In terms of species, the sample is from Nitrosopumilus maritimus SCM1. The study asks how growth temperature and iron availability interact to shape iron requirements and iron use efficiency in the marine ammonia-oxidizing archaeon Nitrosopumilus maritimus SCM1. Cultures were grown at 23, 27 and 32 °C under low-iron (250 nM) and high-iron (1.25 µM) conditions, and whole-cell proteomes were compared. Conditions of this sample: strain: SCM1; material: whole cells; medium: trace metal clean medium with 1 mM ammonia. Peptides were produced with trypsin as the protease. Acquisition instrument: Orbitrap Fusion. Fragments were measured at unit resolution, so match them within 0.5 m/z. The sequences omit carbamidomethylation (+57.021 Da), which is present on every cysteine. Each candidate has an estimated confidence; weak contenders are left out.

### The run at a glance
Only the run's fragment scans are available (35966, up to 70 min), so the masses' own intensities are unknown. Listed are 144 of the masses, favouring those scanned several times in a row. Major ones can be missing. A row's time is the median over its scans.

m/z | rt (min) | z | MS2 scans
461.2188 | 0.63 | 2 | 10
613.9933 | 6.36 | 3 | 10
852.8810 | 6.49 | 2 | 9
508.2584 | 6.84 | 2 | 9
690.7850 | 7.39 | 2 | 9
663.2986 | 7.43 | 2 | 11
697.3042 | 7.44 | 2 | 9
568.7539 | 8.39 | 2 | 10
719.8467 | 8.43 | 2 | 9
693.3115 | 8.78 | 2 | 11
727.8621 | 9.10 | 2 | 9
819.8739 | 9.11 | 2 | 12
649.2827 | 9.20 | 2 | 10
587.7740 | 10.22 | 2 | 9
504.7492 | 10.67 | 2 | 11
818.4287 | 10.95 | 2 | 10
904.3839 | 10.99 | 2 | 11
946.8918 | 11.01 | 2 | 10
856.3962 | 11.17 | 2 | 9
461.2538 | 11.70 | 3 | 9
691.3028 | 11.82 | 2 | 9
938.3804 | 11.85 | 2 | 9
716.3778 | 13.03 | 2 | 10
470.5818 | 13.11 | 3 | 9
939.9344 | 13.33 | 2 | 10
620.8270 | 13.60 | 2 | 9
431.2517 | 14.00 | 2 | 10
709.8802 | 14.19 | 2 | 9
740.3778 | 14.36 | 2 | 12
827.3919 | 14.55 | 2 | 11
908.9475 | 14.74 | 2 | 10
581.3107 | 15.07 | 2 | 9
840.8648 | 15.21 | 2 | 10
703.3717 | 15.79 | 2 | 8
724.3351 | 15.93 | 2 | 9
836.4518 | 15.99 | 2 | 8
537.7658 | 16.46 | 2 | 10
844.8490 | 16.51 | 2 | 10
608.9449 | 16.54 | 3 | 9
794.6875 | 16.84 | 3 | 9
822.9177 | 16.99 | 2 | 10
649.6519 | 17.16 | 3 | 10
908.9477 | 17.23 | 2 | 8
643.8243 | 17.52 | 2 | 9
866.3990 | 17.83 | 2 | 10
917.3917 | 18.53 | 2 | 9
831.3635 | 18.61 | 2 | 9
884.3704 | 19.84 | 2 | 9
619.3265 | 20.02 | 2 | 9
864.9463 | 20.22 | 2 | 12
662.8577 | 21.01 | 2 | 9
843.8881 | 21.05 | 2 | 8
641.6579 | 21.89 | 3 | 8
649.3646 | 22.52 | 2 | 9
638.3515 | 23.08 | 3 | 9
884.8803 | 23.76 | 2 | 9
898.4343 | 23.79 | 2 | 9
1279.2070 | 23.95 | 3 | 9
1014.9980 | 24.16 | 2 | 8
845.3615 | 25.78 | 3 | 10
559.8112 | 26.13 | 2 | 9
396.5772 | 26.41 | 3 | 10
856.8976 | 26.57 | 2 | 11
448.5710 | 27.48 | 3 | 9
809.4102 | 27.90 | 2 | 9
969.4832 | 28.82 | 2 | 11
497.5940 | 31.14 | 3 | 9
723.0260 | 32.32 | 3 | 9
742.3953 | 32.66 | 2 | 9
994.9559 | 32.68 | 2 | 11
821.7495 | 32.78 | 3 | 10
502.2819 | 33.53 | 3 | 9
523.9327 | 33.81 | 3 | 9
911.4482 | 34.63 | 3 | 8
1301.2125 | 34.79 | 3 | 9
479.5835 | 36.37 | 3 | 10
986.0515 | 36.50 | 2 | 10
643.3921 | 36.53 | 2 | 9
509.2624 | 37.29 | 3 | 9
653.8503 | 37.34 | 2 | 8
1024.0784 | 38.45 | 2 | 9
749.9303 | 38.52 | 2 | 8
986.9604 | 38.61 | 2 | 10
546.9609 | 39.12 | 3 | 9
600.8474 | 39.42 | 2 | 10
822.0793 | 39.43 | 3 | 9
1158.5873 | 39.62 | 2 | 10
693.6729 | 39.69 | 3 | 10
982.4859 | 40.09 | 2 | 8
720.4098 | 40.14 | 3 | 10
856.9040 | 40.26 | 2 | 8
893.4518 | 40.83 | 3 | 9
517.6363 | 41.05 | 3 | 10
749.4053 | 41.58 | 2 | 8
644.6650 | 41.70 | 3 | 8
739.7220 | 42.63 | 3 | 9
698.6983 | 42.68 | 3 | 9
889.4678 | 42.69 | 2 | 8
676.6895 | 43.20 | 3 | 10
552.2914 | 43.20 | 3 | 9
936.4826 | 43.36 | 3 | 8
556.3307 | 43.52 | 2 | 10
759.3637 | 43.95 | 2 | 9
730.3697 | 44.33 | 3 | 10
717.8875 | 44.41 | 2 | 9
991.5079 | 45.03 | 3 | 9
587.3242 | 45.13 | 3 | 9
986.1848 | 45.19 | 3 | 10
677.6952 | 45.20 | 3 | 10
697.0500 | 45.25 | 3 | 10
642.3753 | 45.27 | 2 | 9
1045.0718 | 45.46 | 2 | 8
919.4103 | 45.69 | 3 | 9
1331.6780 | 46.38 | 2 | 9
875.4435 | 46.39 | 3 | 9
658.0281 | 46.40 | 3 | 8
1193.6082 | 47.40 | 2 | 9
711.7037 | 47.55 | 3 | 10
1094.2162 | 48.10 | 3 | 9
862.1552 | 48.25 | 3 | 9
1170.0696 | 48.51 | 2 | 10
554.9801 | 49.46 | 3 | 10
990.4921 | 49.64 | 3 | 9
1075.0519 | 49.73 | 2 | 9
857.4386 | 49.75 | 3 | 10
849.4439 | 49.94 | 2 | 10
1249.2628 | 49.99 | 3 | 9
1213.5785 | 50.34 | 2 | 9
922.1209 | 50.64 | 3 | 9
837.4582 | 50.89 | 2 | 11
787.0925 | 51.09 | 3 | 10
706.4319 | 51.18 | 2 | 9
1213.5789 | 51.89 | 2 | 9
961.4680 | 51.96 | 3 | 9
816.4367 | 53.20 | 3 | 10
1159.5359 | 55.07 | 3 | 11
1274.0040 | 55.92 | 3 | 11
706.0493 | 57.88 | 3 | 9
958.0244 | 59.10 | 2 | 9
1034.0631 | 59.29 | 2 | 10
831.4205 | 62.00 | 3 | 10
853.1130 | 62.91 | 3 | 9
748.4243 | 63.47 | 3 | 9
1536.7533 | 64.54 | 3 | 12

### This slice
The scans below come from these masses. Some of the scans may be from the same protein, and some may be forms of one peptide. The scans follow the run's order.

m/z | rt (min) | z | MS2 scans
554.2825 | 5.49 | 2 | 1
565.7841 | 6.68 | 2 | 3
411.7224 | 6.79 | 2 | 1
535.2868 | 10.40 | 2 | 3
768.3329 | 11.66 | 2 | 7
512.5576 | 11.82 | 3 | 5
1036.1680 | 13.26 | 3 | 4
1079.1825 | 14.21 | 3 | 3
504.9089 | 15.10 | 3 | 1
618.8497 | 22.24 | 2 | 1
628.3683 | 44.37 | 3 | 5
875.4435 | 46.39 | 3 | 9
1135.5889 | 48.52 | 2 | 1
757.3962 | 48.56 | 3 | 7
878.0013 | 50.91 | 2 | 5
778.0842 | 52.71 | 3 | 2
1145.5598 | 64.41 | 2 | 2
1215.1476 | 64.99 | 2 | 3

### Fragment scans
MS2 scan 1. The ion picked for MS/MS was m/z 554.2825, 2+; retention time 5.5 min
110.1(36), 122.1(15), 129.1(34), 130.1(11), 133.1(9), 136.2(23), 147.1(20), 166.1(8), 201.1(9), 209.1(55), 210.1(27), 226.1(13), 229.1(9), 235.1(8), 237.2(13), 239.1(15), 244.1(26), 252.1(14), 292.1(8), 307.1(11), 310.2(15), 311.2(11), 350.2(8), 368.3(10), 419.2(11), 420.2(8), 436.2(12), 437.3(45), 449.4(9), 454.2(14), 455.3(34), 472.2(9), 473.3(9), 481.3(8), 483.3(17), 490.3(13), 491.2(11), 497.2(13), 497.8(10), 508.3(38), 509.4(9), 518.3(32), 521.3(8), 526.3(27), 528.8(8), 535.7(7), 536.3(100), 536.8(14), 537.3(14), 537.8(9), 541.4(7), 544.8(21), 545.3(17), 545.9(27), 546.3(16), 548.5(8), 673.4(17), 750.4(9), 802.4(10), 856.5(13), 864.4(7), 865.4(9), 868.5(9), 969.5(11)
Interpreted peaks: 110.1: imm H, 129.1: y1-H2O+, 147.1: y1+, 226.1: y2-H2O+, 235.1: b2-NH3+, 244.1: y2+, 252.1: b2+, 350.2: b3-NH3+, 454.2: y4-NH3+, 481.3: b4+, 497.2: y9++, 521.3: b5-NH3+, 545.3: precursor-H2O++, 750.4: b7+, 856.5: y8+, 864.4: b8+
Leading candidate: NHDNGVLNPK
ID confidence: near certain
Not ruled out: none found
Protein: Propanoyl-CoA C-acyltransferase (Nmar_1631, A9A649)

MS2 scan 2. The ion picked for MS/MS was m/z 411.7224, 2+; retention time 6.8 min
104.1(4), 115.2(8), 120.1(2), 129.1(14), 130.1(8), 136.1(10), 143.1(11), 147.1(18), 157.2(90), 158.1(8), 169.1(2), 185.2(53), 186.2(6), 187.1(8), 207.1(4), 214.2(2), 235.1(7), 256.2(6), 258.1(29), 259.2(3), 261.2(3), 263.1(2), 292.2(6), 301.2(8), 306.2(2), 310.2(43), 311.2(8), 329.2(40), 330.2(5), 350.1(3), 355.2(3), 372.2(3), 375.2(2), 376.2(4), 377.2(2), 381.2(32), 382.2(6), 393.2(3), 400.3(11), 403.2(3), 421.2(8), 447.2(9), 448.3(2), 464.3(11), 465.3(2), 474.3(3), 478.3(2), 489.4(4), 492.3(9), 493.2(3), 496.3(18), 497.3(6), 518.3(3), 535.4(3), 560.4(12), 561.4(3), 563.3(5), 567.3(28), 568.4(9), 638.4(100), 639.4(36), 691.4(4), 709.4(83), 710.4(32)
Interpreted peaks: 129.1: y1-H2O+, 136.1: imm Y, 147.1: y1+, 157.2: a2+, 185.2: b2+, 256.2: b3+, 292.2: y2-H2O+, 310.2: y2+, 355.2: y7++, 381.2: y3+, 382.2: y3+ isotope, 478.3: y4-H2O+, 496.3: y4+, 497.3: y4+ isotope, 567.3: y5+, 568.4: y5+ isotope, 638.4: y6+, 639.4: y6+ isotope, 691.4: y7-H2O+, 709.4: y7+, 710.4: y7+ isotope
Leading candidate: LAAADAYK
ID confidence: near certain
Not ruled out: none found
Protein: Propanoyl-CoA C-acyltransferase (Nmar_1631, A9A649)

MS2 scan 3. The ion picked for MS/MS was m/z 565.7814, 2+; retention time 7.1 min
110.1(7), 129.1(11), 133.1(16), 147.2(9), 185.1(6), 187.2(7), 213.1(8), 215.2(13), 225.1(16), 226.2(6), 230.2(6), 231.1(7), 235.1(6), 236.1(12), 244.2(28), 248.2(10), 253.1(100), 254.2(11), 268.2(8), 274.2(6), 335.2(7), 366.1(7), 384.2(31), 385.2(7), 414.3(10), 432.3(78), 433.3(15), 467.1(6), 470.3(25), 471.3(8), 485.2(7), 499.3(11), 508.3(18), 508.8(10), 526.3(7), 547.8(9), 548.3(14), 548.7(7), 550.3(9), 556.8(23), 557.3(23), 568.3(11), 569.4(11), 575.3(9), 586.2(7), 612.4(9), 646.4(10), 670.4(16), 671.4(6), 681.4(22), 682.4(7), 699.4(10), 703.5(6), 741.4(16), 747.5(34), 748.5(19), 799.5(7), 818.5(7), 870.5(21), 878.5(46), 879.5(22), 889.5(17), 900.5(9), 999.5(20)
Interpreted peaks: 110.1: imm H, 129.1: y1-H2O+, 147.2: y1+, 225.1: a2+, 230.2: y2-H2O+, 231.1: y2-NH3+, 235.1: b2-H2O+, 248.2: y2+, 253.1: b2+, 335.2: y3+, 366.1: b3-H2O+, 384.2: b3+, 385.2: b3+ isotope, 414.3: y4-H2O+, 432.3: y4+, 433.3: y4+ isotope, 467.1: b4-H2O+, 485.2: b4+, 508.3: y9++, 556.8: precursor-H2O++, 568.3: b5-H2O+, 586.2: b5+, 646.4: y6+, 681.4: b6-H2O+, 682.4: b6-H2O+ isotope, 699.4: b6+, 747.5: y7+, 748.5: y7+ isotope, 878.5: y8+, 879.5: y8+ isotope
Leading candidate: DHMTTIPSTK
ID confidence: near certain
Not ruled out: none found
Protein: Propanoyl-CoA C-acyltransferase (Nmar_1631, A9A649)

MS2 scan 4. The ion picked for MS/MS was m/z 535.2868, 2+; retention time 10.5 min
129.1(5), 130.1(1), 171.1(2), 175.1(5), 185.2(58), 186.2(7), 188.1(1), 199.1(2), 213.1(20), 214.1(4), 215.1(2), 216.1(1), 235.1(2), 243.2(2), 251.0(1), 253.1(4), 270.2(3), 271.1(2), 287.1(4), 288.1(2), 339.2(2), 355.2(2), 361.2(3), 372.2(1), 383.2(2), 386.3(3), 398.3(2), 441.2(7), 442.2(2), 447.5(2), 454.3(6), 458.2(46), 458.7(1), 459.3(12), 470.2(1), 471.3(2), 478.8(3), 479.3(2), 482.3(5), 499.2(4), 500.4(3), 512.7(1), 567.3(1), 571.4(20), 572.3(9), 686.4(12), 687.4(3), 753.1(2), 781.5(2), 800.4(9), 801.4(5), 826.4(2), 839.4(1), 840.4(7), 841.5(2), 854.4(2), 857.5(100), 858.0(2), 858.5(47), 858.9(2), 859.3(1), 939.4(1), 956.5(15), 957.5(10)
Interpreted peaks: 175.1: y1+, 185.2: a2+, 213.1: b2+, 253.1: b3-NH3+, 270.2: b3+, 287.1: y2-NH3+, 361.2: y3+, 441.2: y4-NH3+, 442.2: y4-NH3+ isotope, 458.2: y4+, 478.8: y9++, 482.3: b5-NH3+, 499.2: b5+, 571.4: y5+, 572.3: y5+ isotope, 686.4: y6+, 687.4: y6+ isotope, 800.4: y7+, 801.4: y7+ isotope, 840.4: y8-NH3+, 841.5: y8-NH3+ isotope, 857.5: y8+, 956.5: y9+, 957.5: y9+ isotope
Leading candidate: IVGNDIPGER
ID confidence: near certain
Not ruled out: none found
Protein: Small ribosomal subunit protein uS13 (rps13, A9A437)

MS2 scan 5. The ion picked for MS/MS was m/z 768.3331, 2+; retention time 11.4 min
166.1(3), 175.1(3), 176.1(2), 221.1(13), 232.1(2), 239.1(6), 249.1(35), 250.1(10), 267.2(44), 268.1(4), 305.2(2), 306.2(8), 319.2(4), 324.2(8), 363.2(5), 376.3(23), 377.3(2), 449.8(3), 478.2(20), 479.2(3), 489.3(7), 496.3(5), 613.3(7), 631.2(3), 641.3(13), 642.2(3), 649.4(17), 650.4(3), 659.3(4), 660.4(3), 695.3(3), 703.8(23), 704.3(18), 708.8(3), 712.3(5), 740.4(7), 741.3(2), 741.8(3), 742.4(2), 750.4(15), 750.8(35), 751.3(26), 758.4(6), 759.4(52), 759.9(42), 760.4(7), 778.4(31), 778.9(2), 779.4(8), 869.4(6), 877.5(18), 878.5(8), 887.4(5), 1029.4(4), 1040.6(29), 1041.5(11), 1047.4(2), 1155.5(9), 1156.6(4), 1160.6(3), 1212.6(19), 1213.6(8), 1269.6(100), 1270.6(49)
Interpreted peaks: 175.1: y1+, 232.1: y2+, 239.1: a2+, 249.1: b2-H2O+, 267.2: b2+, 306.2: b3-H2O+, 319.2: y3+, 324.2: b3+, 363.2: b4-H2O+, 376.3: y4+, 377.3: y4+ isotope, 478.2: b5-H2O+, 489.3: y5+, 496.3: b5+, 641.3: b6-H2O+, 649.4: y6+, 650.4: y6+ isotope, 659.3: b6+, 703.8: y13++, 740.4: b7-H2O+, 758.4: b7+, 759.4: precursor-H2O++, 778.4: y7+, 869.4: b8-H2O+, 877.5: y8+, 878.5: y8+ isotope, 887.4: b8+, 1029.4: b9-H2O+, 1040.6: y9+, 1041.5: y9+ isotope, 1047.4: b9+, 1155.5: y10+, 1156.6: y10+ isotope, 1160.6: b10+, 1212.6: y11+, 1213.6: y11+ isotope, 1269.6: y12+, 1270.6: y12+ isotope
Leading candidate: EHGGDYVECIGSGR
ID confidence: near certain
Not ruled out: none found
Protein: Propanoyl-CoA C-acyltransferase (Nmar_1631, A9A649)

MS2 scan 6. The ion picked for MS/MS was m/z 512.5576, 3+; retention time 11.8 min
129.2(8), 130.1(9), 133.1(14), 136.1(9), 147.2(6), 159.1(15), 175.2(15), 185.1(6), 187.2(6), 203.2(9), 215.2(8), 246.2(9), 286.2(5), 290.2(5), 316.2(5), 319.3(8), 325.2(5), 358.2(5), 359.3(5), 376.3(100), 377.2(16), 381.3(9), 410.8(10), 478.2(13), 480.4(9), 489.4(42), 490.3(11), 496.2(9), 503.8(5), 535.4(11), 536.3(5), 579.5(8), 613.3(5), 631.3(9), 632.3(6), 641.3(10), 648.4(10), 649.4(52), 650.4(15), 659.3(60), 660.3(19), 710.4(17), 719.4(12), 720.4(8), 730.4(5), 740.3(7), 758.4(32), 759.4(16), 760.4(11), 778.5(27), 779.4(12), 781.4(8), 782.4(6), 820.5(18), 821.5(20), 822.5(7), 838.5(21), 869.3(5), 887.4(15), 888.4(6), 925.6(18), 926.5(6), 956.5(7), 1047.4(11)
Same neutral mass as scan 5, at another charge and at about the same time. Recurring here: that scan's b8+, b9+, y1+, y3+, y4+, y5+, y6+ and y7+.
Interpreted peaks: 136.1: imm Y, 175.2: y1+, 215.2: y2-NH3+, 319.3: y3+, 325.2: y6++, 358.2: y4-H2O+, 376.3: y4+, 377.2: y4+ isotope, 478.2: b5-H2O+, 489.4: y5+, 490.3: y5+ isotope, 496.2: b5+, 631.3: a6+ or y6-H2O+, 641.3: b6-H2O+, 649.4: y6+, 650.4: y6+ isotope, 659.3: b6+, 660.3: b6+ isotope, 740.3: b7-H2O+, 758.4: b7+, 759.4: b7+ isotope, 778.5: y7+, 779.4: y7+ isotope, 869.3: b8-H2O+, 887.4: b8+, 888.4: b8+ isotope, 1047.4: b9+
Leading candidate: EHGGDYVECIGSGR
ID confidence: near certain
Not ruled out: none found
Protein: Propanoyl-CoA C-acyltransferase (Nmar_1631, A9A649)

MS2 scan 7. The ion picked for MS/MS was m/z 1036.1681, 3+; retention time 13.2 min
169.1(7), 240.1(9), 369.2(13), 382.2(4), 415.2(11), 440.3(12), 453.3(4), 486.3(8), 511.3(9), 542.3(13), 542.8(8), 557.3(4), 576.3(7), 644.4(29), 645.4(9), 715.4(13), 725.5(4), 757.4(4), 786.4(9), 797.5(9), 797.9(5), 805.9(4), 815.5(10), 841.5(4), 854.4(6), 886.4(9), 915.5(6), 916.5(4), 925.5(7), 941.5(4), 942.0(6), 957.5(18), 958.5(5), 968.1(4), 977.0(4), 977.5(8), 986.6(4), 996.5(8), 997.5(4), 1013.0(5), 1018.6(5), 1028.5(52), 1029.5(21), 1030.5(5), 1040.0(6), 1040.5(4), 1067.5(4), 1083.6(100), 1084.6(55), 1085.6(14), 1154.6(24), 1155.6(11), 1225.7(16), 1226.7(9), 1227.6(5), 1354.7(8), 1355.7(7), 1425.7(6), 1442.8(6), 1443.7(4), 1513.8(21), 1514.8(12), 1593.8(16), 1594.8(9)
Interpreted peaks: 542.3: y11++, 576.3: b6+, 644.4: y6+, 715.4: y7+, 757.4: b17++, 786.4: y8+, 797.5: y17++ or b9-H2O+, 805.9: b18++, 815.5: b9+, 841.5: b19++, 886.4: b10+, 915.5: y9+, 916.5: y9+ isotope, 957.5: b11+, 958.5: b11+ isotope, 968.1: b22-H2O++, 977.0: b22++, 986.6: y10+, 1028.5: b12+, 1029.5: b12+ isotope, 1040.0: y22++, 1083.6: y11+, 1084.6: y11+ isotope, 1154.6: y12+, 1155.6: y12+ isotope, 1225.7: y13+, 1354.7: y14+, 1355.7: y14+ isotope, 1442.8: b16+, 1443.7: b16+ isotope, 1513.8: b17+, 1514.8: b17+ isotope, 1593.8: y17+, 1594.8: y17+ isotope
Leading candidate: KSSSDAPAAAAAPTTDAPAAEAAPAEAAPAAEEK
ID confidence: near certain
Not ruled out: none found
Protein: Small ribosomal subunit protein uS13 (rps13, A9A437)

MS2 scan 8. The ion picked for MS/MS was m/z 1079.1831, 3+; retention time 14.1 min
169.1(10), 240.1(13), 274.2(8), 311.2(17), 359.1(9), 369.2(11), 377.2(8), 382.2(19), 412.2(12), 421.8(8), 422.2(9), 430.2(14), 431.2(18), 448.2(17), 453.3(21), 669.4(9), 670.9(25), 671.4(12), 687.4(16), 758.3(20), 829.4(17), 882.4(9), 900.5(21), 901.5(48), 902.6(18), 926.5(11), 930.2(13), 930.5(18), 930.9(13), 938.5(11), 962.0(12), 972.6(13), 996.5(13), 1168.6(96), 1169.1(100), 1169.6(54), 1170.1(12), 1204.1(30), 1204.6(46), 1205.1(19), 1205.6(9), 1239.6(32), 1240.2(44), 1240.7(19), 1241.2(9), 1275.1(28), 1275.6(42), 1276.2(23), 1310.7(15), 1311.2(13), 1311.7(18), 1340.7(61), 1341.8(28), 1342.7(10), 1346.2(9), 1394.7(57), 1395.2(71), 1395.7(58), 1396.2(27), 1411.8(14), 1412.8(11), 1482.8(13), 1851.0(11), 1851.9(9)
Interpreted peaks: 359.1: b4-H2O+, 377.2: b4+, 430.2: b5-H2O+, 448.2: b5+, 669.4: b8-H2O+, 670.9: y13++, 687.4: b8+, 758.3: b9+, 829.4: b10+, 882.4: b11-H2O+, 900.5: b11+, 901.5: y8+, 902.6: y8+ isotope, 930.5: y30+++, 962.0: y20++, 972.6: y9+, 1204.1: y25++, 1239.6: y26++, 1275.1: y27++, 1310.7: y28++, 1340.7: y13+, 1341.8: y13+ isotope, 1346.2: y29++, 1394.7: y30++, 1411.8: y14+, 1412.8: y14+ isotope, 1482.8: y15+ or b17+, 1851.0: y19+, 1851.9: y19+ isotope
Leading candidate: SSSDAPAAAAAPTTDAPAAEAAPAEAAPAAEEKKE
ID confidence: very likely
Not ruled out: none found
Protein: Small ribosomal subunit protein uS13 (rps13, A9A437)

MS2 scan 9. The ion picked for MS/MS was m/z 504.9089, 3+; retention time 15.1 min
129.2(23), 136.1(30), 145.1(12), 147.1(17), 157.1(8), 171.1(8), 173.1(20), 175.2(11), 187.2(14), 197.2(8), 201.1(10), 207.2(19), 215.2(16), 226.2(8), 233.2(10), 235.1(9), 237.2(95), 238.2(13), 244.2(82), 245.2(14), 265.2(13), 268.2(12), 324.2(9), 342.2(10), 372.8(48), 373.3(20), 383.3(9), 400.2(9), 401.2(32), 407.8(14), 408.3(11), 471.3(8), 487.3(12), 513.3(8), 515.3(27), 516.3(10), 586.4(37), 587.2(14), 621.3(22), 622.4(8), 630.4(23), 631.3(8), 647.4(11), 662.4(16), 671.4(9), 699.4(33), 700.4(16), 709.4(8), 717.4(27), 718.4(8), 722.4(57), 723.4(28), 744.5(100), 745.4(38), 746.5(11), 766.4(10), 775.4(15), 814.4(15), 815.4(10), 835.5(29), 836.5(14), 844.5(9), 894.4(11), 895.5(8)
Interpreted peaks: 157.1: y1-H2O+, 175.2: y1+, 187.2: b2+, 201.1: y3++, 324.2: b3+, 383.3: y3-H2O+, 401.2: y3+, 407.8: y7++, 471.3: b4+, 515.3: y4+, 516.3: y4+ isotope, 586.4: b5+, 587.2: b5+ isotope, 630.4: y5+, 631.3: y5+ isotope, 699.4: b6+, 700.4: b6+ isotope, 717.4: y6+, 718.4: y6+ isotope, 814.4: y7+, 815.4: y7+ isotope
Leading candidate: VSHFDIPSDNPER
ID confidence: near certain
Not ruled out: none found
Protein: Glyoxalase (Nmar_0233, A9A301)

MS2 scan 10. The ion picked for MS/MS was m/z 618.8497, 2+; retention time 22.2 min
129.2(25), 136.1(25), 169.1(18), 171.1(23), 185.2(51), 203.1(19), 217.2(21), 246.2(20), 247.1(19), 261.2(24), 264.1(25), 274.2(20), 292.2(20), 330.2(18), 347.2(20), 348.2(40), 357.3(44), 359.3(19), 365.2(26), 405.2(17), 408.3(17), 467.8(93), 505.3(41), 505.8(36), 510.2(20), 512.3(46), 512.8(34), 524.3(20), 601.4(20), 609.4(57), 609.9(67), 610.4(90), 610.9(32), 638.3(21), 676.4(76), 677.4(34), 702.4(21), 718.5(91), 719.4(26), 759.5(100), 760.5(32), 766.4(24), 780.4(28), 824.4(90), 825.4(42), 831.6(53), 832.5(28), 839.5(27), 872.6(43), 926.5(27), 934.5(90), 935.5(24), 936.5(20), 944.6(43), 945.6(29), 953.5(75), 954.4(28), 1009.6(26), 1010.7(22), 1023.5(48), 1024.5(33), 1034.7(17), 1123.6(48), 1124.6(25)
Interpreted peaks: 347.2: b3-H2O+, 348.2: b3-NH3+, 365.2: b3+, 505.3: y9++, 609.9: precursor-H2O++, 702.4: y6+, 759.5: y7+, 760.5: y7+ isotope, 872.6: y8+, 1009.6: y9+
Leading candidate: QVHIGPVLMSR
ID confidence: near certain
Not ruled out: none found
Protein: Propanoyl-CoA C-acyltransferase (Nmar_1631, A9A649)

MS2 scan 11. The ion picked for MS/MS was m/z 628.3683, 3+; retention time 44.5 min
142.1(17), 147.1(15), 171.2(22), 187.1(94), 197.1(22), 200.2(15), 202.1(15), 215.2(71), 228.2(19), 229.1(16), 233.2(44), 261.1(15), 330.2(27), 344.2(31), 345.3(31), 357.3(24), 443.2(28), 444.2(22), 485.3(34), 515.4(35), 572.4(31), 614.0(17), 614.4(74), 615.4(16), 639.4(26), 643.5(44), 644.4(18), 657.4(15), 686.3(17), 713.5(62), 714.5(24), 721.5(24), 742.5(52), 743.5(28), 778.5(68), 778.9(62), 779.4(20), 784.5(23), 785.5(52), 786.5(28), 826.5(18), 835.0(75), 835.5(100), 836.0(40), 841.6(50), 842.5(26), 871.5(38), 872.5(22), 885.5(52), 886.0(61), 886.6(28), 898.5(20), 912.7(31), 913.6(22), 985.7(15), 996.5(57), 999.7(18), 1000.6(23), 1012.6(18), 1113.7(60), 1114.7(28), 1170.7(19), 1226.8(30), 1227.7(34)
Interpreted peaks: nothing assigned
Leading candidate: no reliable match

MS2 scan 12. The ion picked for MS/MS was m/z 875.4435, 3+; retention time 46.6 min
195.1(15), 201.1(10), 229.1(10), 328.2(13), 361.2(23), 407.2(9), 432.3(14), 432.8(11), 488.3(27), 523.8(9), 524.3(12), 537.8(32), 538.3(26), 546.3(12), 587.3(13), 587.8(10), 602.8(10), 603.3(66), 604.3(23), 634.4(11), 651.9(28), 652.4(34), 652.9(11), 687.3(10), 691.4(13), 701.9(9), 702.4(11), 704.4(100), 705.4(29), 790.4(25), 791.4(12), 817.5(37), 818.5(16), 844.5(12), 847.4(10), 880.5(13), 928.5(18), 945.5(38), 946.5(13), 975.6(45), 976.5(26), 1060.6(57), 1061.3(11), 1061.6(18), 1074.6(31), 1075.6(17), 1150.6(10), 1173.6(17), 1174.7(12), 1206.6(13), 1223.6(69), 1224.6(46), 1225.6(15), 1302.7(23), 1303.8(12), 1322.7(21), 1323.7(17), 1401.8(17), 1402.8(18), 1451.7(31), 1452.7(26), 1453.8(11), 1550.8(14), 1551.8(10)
Interpreted peaks: 195.1: b2+, 361.2: y3+, 432.3: y4+, 488.3: b11++, 537.8: b12++, 546.3: y5+, 587.3: b13++, 603.3: y6+, 604.3: y6+ isotope, 634.4: b7+, 651.9: b14++, 687.3: y7-NH3+, 691.4: b8+, 704.4: y7+, 705.4: y7+ isotope, 790.4: b9+, 791.4: b9+ isotope, 817.5: y8+, 818.5: y8+ isotope, 847.4: b10+, 880.5: y16-H2O++, 928.5: y9-NH3+, 945.5: y9+, 946.5: y9+ isotope, 975.6: b11+, 976.5: b11+ isotope, 1060.6: y10+, 1074.6: b12+, 1075.6: b12+ isotope, 1173.6: b13+, 1174.7: b13+ isotope, 1206.6: y24-H2O++ or y11-NH3+, 1223.6: y11+, 1224.6: y11+ isotope, 1302.7: b14+, 1303.8: b14+ isotope, 1322.7: y12+, 1323.7: y12+ isotope, 1401.8: b15+, 1402.8: b15+ isotope, 1451.7: y13+, 1452.7: y13+ isotope, 1550.8: y14+, 1551.8: y14+ isotope
Leading candidate: GHPIGATGVGQVVEVYDQLTGNAGER
ID confidence: near certain
Not ruled out: none found
Protein: Propanoyl-CoA C-acyltransferase (Nmar_1631, A9A649)

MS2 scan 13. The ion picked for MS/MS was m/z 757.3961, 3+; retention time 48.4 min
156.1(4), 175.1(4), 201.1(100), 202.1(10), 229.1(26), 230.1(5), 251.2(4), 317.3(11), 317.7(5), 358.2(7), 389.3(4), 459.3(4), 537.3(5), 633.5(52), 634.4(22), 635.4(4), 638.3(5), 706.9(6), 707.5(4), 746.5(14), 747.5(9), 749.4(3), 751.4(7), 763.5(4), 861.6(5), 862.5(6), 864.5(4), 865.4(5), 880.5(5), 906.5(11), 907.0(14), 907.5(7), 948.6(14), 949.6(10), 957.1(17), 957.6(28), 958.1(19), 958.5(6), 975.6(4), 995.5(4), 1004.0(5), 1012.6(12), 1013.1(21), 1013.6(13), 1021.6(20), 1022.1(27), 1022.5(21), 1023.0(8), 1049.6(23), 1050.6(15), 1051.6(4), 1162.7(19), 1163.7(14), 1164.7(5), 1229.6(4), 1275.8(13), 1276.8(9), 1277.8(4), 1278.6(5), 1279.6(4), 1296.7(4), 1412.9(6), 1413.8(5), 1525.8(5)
Interpreted peaks: 175.1: y1+, 201.1: a2+, 229.1: b2+, 317.3: y5++, 358.2: b3+, 389.3: y3+, 459.3: b4+, 633.5: y5+, 634.4: y5+ isotope, 706.9: y12++, 746.5: y6+, 747.5: y6+ isotope, 751.4: precursor-H2O+++, 861.6: y7+, 906.5: y16++, 948.6: y8+, 949.6: y8+ isotope, 957.1: y17++, 995.5: b9+, 1012.6: y18-H2O++, 1021.6: y18++, 1049.6: y9+, 1050.6: y9+ isotope, 1162.7: y10+, 1163.7: y10+ isotope, 1275.8: y11+, 1276.8: y11+ isotope, 1412.9: y12+, 1413.8: y12+ isotope
Leading candidate: DIETGNDLHLLTSDIPFTLR
ID confidence: near certain
Not ruled out: none found
Protein: Small ribosomal subunit protein uS13 (rps13, A9A437)

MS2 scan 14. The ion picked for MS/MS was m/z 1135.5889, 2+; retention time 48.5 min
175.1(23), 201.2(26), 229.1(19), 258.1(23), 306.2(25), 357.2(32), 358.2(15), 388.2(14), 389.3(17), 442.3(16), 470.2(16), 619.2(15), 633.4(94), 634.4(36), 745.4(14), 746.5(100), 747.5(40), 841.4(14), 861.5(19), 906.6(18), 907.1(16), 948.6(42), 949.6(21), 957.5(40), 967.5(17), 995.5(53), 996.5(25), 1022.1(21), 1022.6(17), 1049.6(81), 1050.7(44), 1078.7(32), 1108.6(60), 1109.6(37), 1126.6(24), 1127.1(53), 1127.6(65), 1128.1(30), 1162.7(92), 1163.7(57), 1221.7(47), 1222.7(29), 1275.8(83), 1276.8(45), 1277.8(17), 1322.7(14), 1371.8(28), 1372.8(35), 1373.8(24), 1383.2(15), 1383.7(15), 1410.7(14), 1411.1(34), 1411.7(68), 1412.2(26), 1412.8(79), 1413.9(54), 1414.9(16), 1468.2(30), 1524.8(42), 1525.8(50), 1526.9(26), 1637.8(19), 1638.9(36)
The same neutral mass as scan 13, at another charge and at about the same time. Shared peaks include scan 13's y6+, y7+, y8+, y9+, y10+, y11+, y12+ and y16++.
Interpreted peaks: 175.1: y1+, 201.2: a2+, 229.1: b2+, 358.2: b3+, 389.3: y3+, 633.4: y5+, 634.4: y5+ isotope, 745.4: b7+, 746.5: y6+, 747.5: y6+ isotope, 841.4: b8-NH3+, 861.5: y7+, 906.6: y16++, 948.6: y8+, 949.6: y8+ isotope, 967.5: a9+, 995.5: b9+, 996.5: b9+ isotope, 1049.6: y9+, 1050.7: y9+ isotope, 1108.6: b10+, 1109.6: b10+ isotope, 1126.6: precursor-H2O++, 1162.7: y10+, 1163.7: y10+ isotope, 1221.7: b11+, 1222.7: b11+ isotope, 1275.8: y11+, 1276.8: y11+ isotope, 1322.7: b12+, 1412.8: y12+, 1413.9: y12+ isotope, 1524.8: b14+, 1525.8: y13+, 1526.9: y13+ isotope, 1637.8: b15+
Leading candidate: DIETGNDLHLLTSDIPFTLR
ID confidence: near certain
Not ruled out: none found
Protein: Small ribosomal subunit protein uS13 (rps13, A9A437)

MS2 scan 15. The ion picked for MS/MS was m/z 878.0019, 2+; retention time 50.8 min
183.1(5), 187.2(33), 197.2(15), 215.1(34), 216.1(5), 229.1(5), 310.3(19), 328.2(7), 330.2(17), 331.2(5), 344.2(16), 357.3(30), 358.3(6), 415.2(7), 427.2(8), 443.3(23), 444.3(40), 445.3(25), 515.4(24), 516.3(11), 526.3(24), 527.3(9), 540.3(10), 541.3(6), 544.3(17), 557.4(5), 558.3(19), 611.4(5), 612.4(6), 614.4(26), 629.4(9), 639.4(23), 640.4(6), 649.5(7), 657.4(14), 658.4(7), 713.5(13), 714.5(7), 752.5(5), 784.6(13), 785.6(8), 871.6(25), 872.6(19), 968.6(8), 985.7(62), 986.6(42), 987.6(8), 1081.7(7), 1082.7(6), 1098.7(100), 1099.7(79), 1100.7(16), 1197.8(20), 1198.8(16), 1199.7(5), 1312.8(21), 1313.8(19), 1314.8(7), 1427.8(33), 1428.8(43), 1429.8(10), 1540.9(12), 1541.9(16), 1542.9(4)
Interpreted peaks: 187.2: a2+, 197.2: b2-H2O+, 215.1: b2+, 310.3: b3-H2O+, 328.2: b3+, 357.3: y3+, 358.3: y3+ isotope, 415.2: a4+, 443.3: b4+, 444.3: y4+, 515.4: y5+, 540.3: b5-H2O+, 558.3: b5+, 614.4: y6+, 629.4: a6+, 639.4: b6-H2O+, 657.4: b6+, 658.4: b6+ isotope, 713.5: y7+, 752.5: b7-H2O+, 784.6: y8+, 785.6: y8+ isotope, 871.6: y9+, 968.6: y10-NH3+, 985.7: y10+, 986.6: y10+ isotope, 1081.7: y11-NH3+, 1082.7: y11-NH3+ isotope, 1098.7: y11+, 1099.7: y11+ isotope, 1197.8: y12+, 1198.8: y12+ isotope, 1312.8: y13+, 1313.8: y13+ isotope, 1427.8: y14+, 1540.9: y15+
Leading candidate: ITIDDVLNSAVVASPLK
ID confidence: near certain
Not ruled out: none found
Protein: Propanoyl-CoA C-acyltransferase (Nmar_1631, A9A649)

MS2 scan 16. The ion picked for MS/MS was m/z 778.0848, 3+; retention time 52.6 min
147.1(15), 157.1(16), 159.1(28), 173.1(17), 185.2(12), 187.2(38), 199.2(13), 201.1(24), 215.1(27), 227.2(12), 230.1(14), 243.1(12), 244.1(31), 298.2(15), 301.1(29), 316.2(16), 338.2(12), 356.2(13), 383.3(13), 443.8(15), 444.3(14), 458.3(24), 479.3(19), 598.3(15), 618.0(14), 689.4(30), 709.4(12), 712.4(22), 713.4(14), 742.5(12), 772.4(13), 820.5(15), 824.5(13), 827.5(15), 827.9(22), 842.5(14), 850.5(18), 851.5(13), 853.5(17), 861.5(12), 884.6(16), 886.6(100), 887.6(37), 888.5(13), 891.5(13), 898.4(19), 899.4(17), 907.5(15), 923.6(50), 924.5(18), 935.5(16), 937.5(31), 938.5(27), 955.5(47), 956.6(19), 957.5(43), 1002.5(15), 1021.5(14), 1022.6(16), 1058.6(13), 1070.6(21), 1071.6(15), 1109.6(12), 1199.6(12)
Interpreted peaks: 147.1: y1+, 173.1: a2+, 201.1: b2+, 243.1: y2-NH3+, 338.2: y6++, 383.3: b4-H2O+, 443.8: y8++, 479.3: y9++, 886.6: y8+ or b16++, 907.5: b8+, 957.5: y9+, 1002.5: b9-H2O+, 1070.6: y10+, 1071.6: y10+ isotope, 1199.6: y11+
Leading candidate: EAISIYDDILEIAPNNISTLK
ID confidence: very likely
Not ruled out: none found
Protein: TPR repeat-containing protein (Nmar_0986, A9A3F0)

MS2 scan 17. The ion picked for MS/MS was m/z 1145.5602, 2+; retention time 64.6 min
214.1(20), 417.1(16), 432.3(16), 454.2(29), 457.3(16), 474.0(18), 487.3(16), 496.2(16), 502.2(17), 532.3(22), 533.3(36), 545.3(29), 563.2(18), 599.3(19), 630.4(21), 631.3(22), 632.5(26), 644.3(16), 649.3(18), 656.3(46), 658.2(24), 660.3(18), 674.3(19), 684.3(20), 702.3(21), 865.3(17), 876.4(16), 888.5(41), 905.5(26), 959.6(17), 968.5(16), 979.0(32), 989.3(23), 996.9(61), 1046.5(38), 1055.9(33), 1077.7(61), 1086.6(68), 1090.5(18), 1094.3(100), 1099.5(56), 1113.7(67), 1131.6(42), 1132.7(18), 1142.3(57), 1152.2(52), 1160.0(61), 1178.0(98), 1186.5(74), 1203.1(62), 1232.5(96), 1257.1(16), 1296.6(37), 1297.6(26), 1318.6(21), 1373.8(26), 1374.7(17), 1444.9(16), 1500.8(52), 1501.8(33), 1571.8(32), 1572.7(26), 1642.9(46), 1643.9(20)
Interpreted peaks: 417.1: b4-H2O+, 432.3: y4+, 532.3: b5-NH3+, 533.3: y5+, 630.4: b6-H2O+, 631.3: b6-NH3+, 632.5: y6+, 702.3: b7-NH3+, 1296.6: y11+, 1297.6: y11+ isotope, 1500.8: y13+, 1501.8: y13+ isotope, 1571.8: y14+, 1572.7: y14+ isotope, 1642.9: y15+, 1643.9: y15+ isotope
Leading candidate: EAYANVAAGFYDCLLVTGVEK
ID confidence: very likely
Not ruled out: none found
Protein: Propanoyl-CoA C-acyltransferase (Nmar_1631, A9A649)

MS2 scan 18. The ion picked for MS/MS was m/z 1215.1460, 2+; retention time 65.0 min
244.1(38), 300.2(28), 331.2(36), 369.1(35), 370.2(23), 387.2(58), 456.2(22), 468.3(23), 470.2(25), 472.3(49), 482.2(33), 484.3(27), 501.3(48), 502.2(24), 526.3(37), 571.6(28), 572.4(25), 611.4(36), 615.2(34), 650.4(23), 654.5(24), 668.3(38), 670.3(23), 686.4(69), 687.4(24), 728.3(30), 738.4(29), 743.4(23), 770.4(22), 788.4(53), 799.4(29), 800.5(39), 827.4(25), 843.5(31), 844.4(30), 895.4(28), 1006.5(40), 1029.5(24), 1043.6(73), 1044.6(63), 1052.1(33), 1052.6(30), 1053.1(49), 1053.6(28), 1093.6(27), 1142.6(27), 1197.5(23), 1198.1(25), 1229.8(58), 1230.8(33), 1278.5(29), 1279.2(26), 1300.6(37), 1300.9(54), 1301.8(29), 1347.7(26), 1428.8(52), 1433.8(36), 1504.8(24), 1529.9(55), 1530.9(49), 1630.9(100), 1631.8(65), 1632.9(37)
Interpreted peaks: 244.1: y2+, 300.2: b3+, 331.2: y3+, 369.1: b4-H2O+, 387.2: b4+, 472.3: a5+, 482.2: b5-H2O+, 484.3: y5-NH3+, 501.3: y5+, 572.4: y6+, 615.2: y13++, 668.3: b7-H2O+, 686.4: b7+, 687.4: b7+ isotope, 770.4: y8-H2O+, 788.4: y8+, 799.4: b8+, 1043.6: y11+, 1142.6: y12+, 1229.8: y13+, 1230.8: y13+ isotope, 1300.9: y14+, 1301.8: y14+ isotope, 1428.8: y15+, 1529.9: y16+, 1530.9: y16+ isotope, 1630.9: y17+, 1631.8: y17+ isotope
Leading candidate: LADSIADITTQASVAAIESAGISPK
ID confidence: near certain
Not ruled out: none found
Protein: Propanoyl-CoA C-acyltransferase (Nmar_1631, A9A649)

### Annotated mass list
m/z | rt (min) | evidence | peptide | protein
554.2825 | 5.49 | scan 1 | NHDNGVLNPK | Propanoyl-CoA C-acyltransferase (A9A649)
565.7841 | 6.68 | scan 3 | DHMTTIPSTK | Propanoyl-CoA C-acyltransferase (A9A649)
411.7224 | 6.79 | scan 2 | LAAADAYK | Propanoyl-CoA C-acyltransferase (A9A649)
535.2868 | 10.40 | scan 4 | IVGNDIPGER | rps13
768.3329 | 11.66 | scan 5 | EHGGDYVECIGSGR | Propanoyl-CoA C-acyltransferase (A9A649)
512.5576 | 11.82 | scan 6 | EHGGDYVECIGSGR | Propanoyl-CoA C-acyltransferase (A9A649)
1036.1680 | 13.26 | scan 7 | KSSSDAPAAAAAPTTDAPAAEAAPAEAAPAAEEK | rps13
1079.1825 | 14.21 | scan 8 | SSSDAPAAAAAPTTDAPAAEAAPAEAAPAAEEKKE | rps13
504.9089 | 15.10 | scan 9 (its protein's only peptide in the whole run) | VSHFDIPSDNPER | Glyoxalase (A9A301) (rests on one peptide)
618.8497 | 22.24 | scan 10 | QVHIGPVLMSR | Propanoyl-CoA C-acyltransferase (A9A649)
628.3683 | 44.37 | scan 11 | unassigned | -
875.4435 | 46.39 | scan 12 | GHPIGATGVGQVVEVYDQLTGNAGER | Propanoyl-CoA C-acyltransferase (A9A649)
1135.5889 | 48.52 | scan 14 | DIETGNDLHLLTSDIPFTLR | rps13
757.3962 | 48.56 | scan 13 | DIETGNDLHLLTSDIPFTLR | rps13
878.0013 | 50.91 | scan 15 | ITIDDVLNSAVVASPLK | Propanoyl-CoA C-acyltransferase (A9A649)
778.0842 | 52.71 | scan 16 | EAISIYDDILEIAPNNISTLK | TPR repeat-containing protein (A9A3F0)
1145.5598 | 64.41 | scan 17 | EAYANVAAGFYDCLLVTGVEK | Propanoyl-CoA C-acyltransferase (A9A649)
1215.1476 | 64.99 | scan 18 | LADSIADITTQASVAAIESAGISPK | Propanoyl-CoA C-acyltransferase (A9A649)

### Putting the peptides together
- Scans 1, 2, 3, 5, 6, 10, 12, 15, 17 and 18: 9 peptides of Propanoyl-CoA C-acyltransferase (Nmar_1631, A9A649). These scans cover residues 20-44, 61-71, 95-115, 173-182, 189-205, 229-242, 253-270 and 334-359 of its 387 residues.
- Scans 4, 7, 8, 13 and 14: 4 peptides of Small ribosomal subunit protein uS13 (rps13, A9A437). These scans cover residues 15-24, 89-108 and 159-194 of its 194 residues.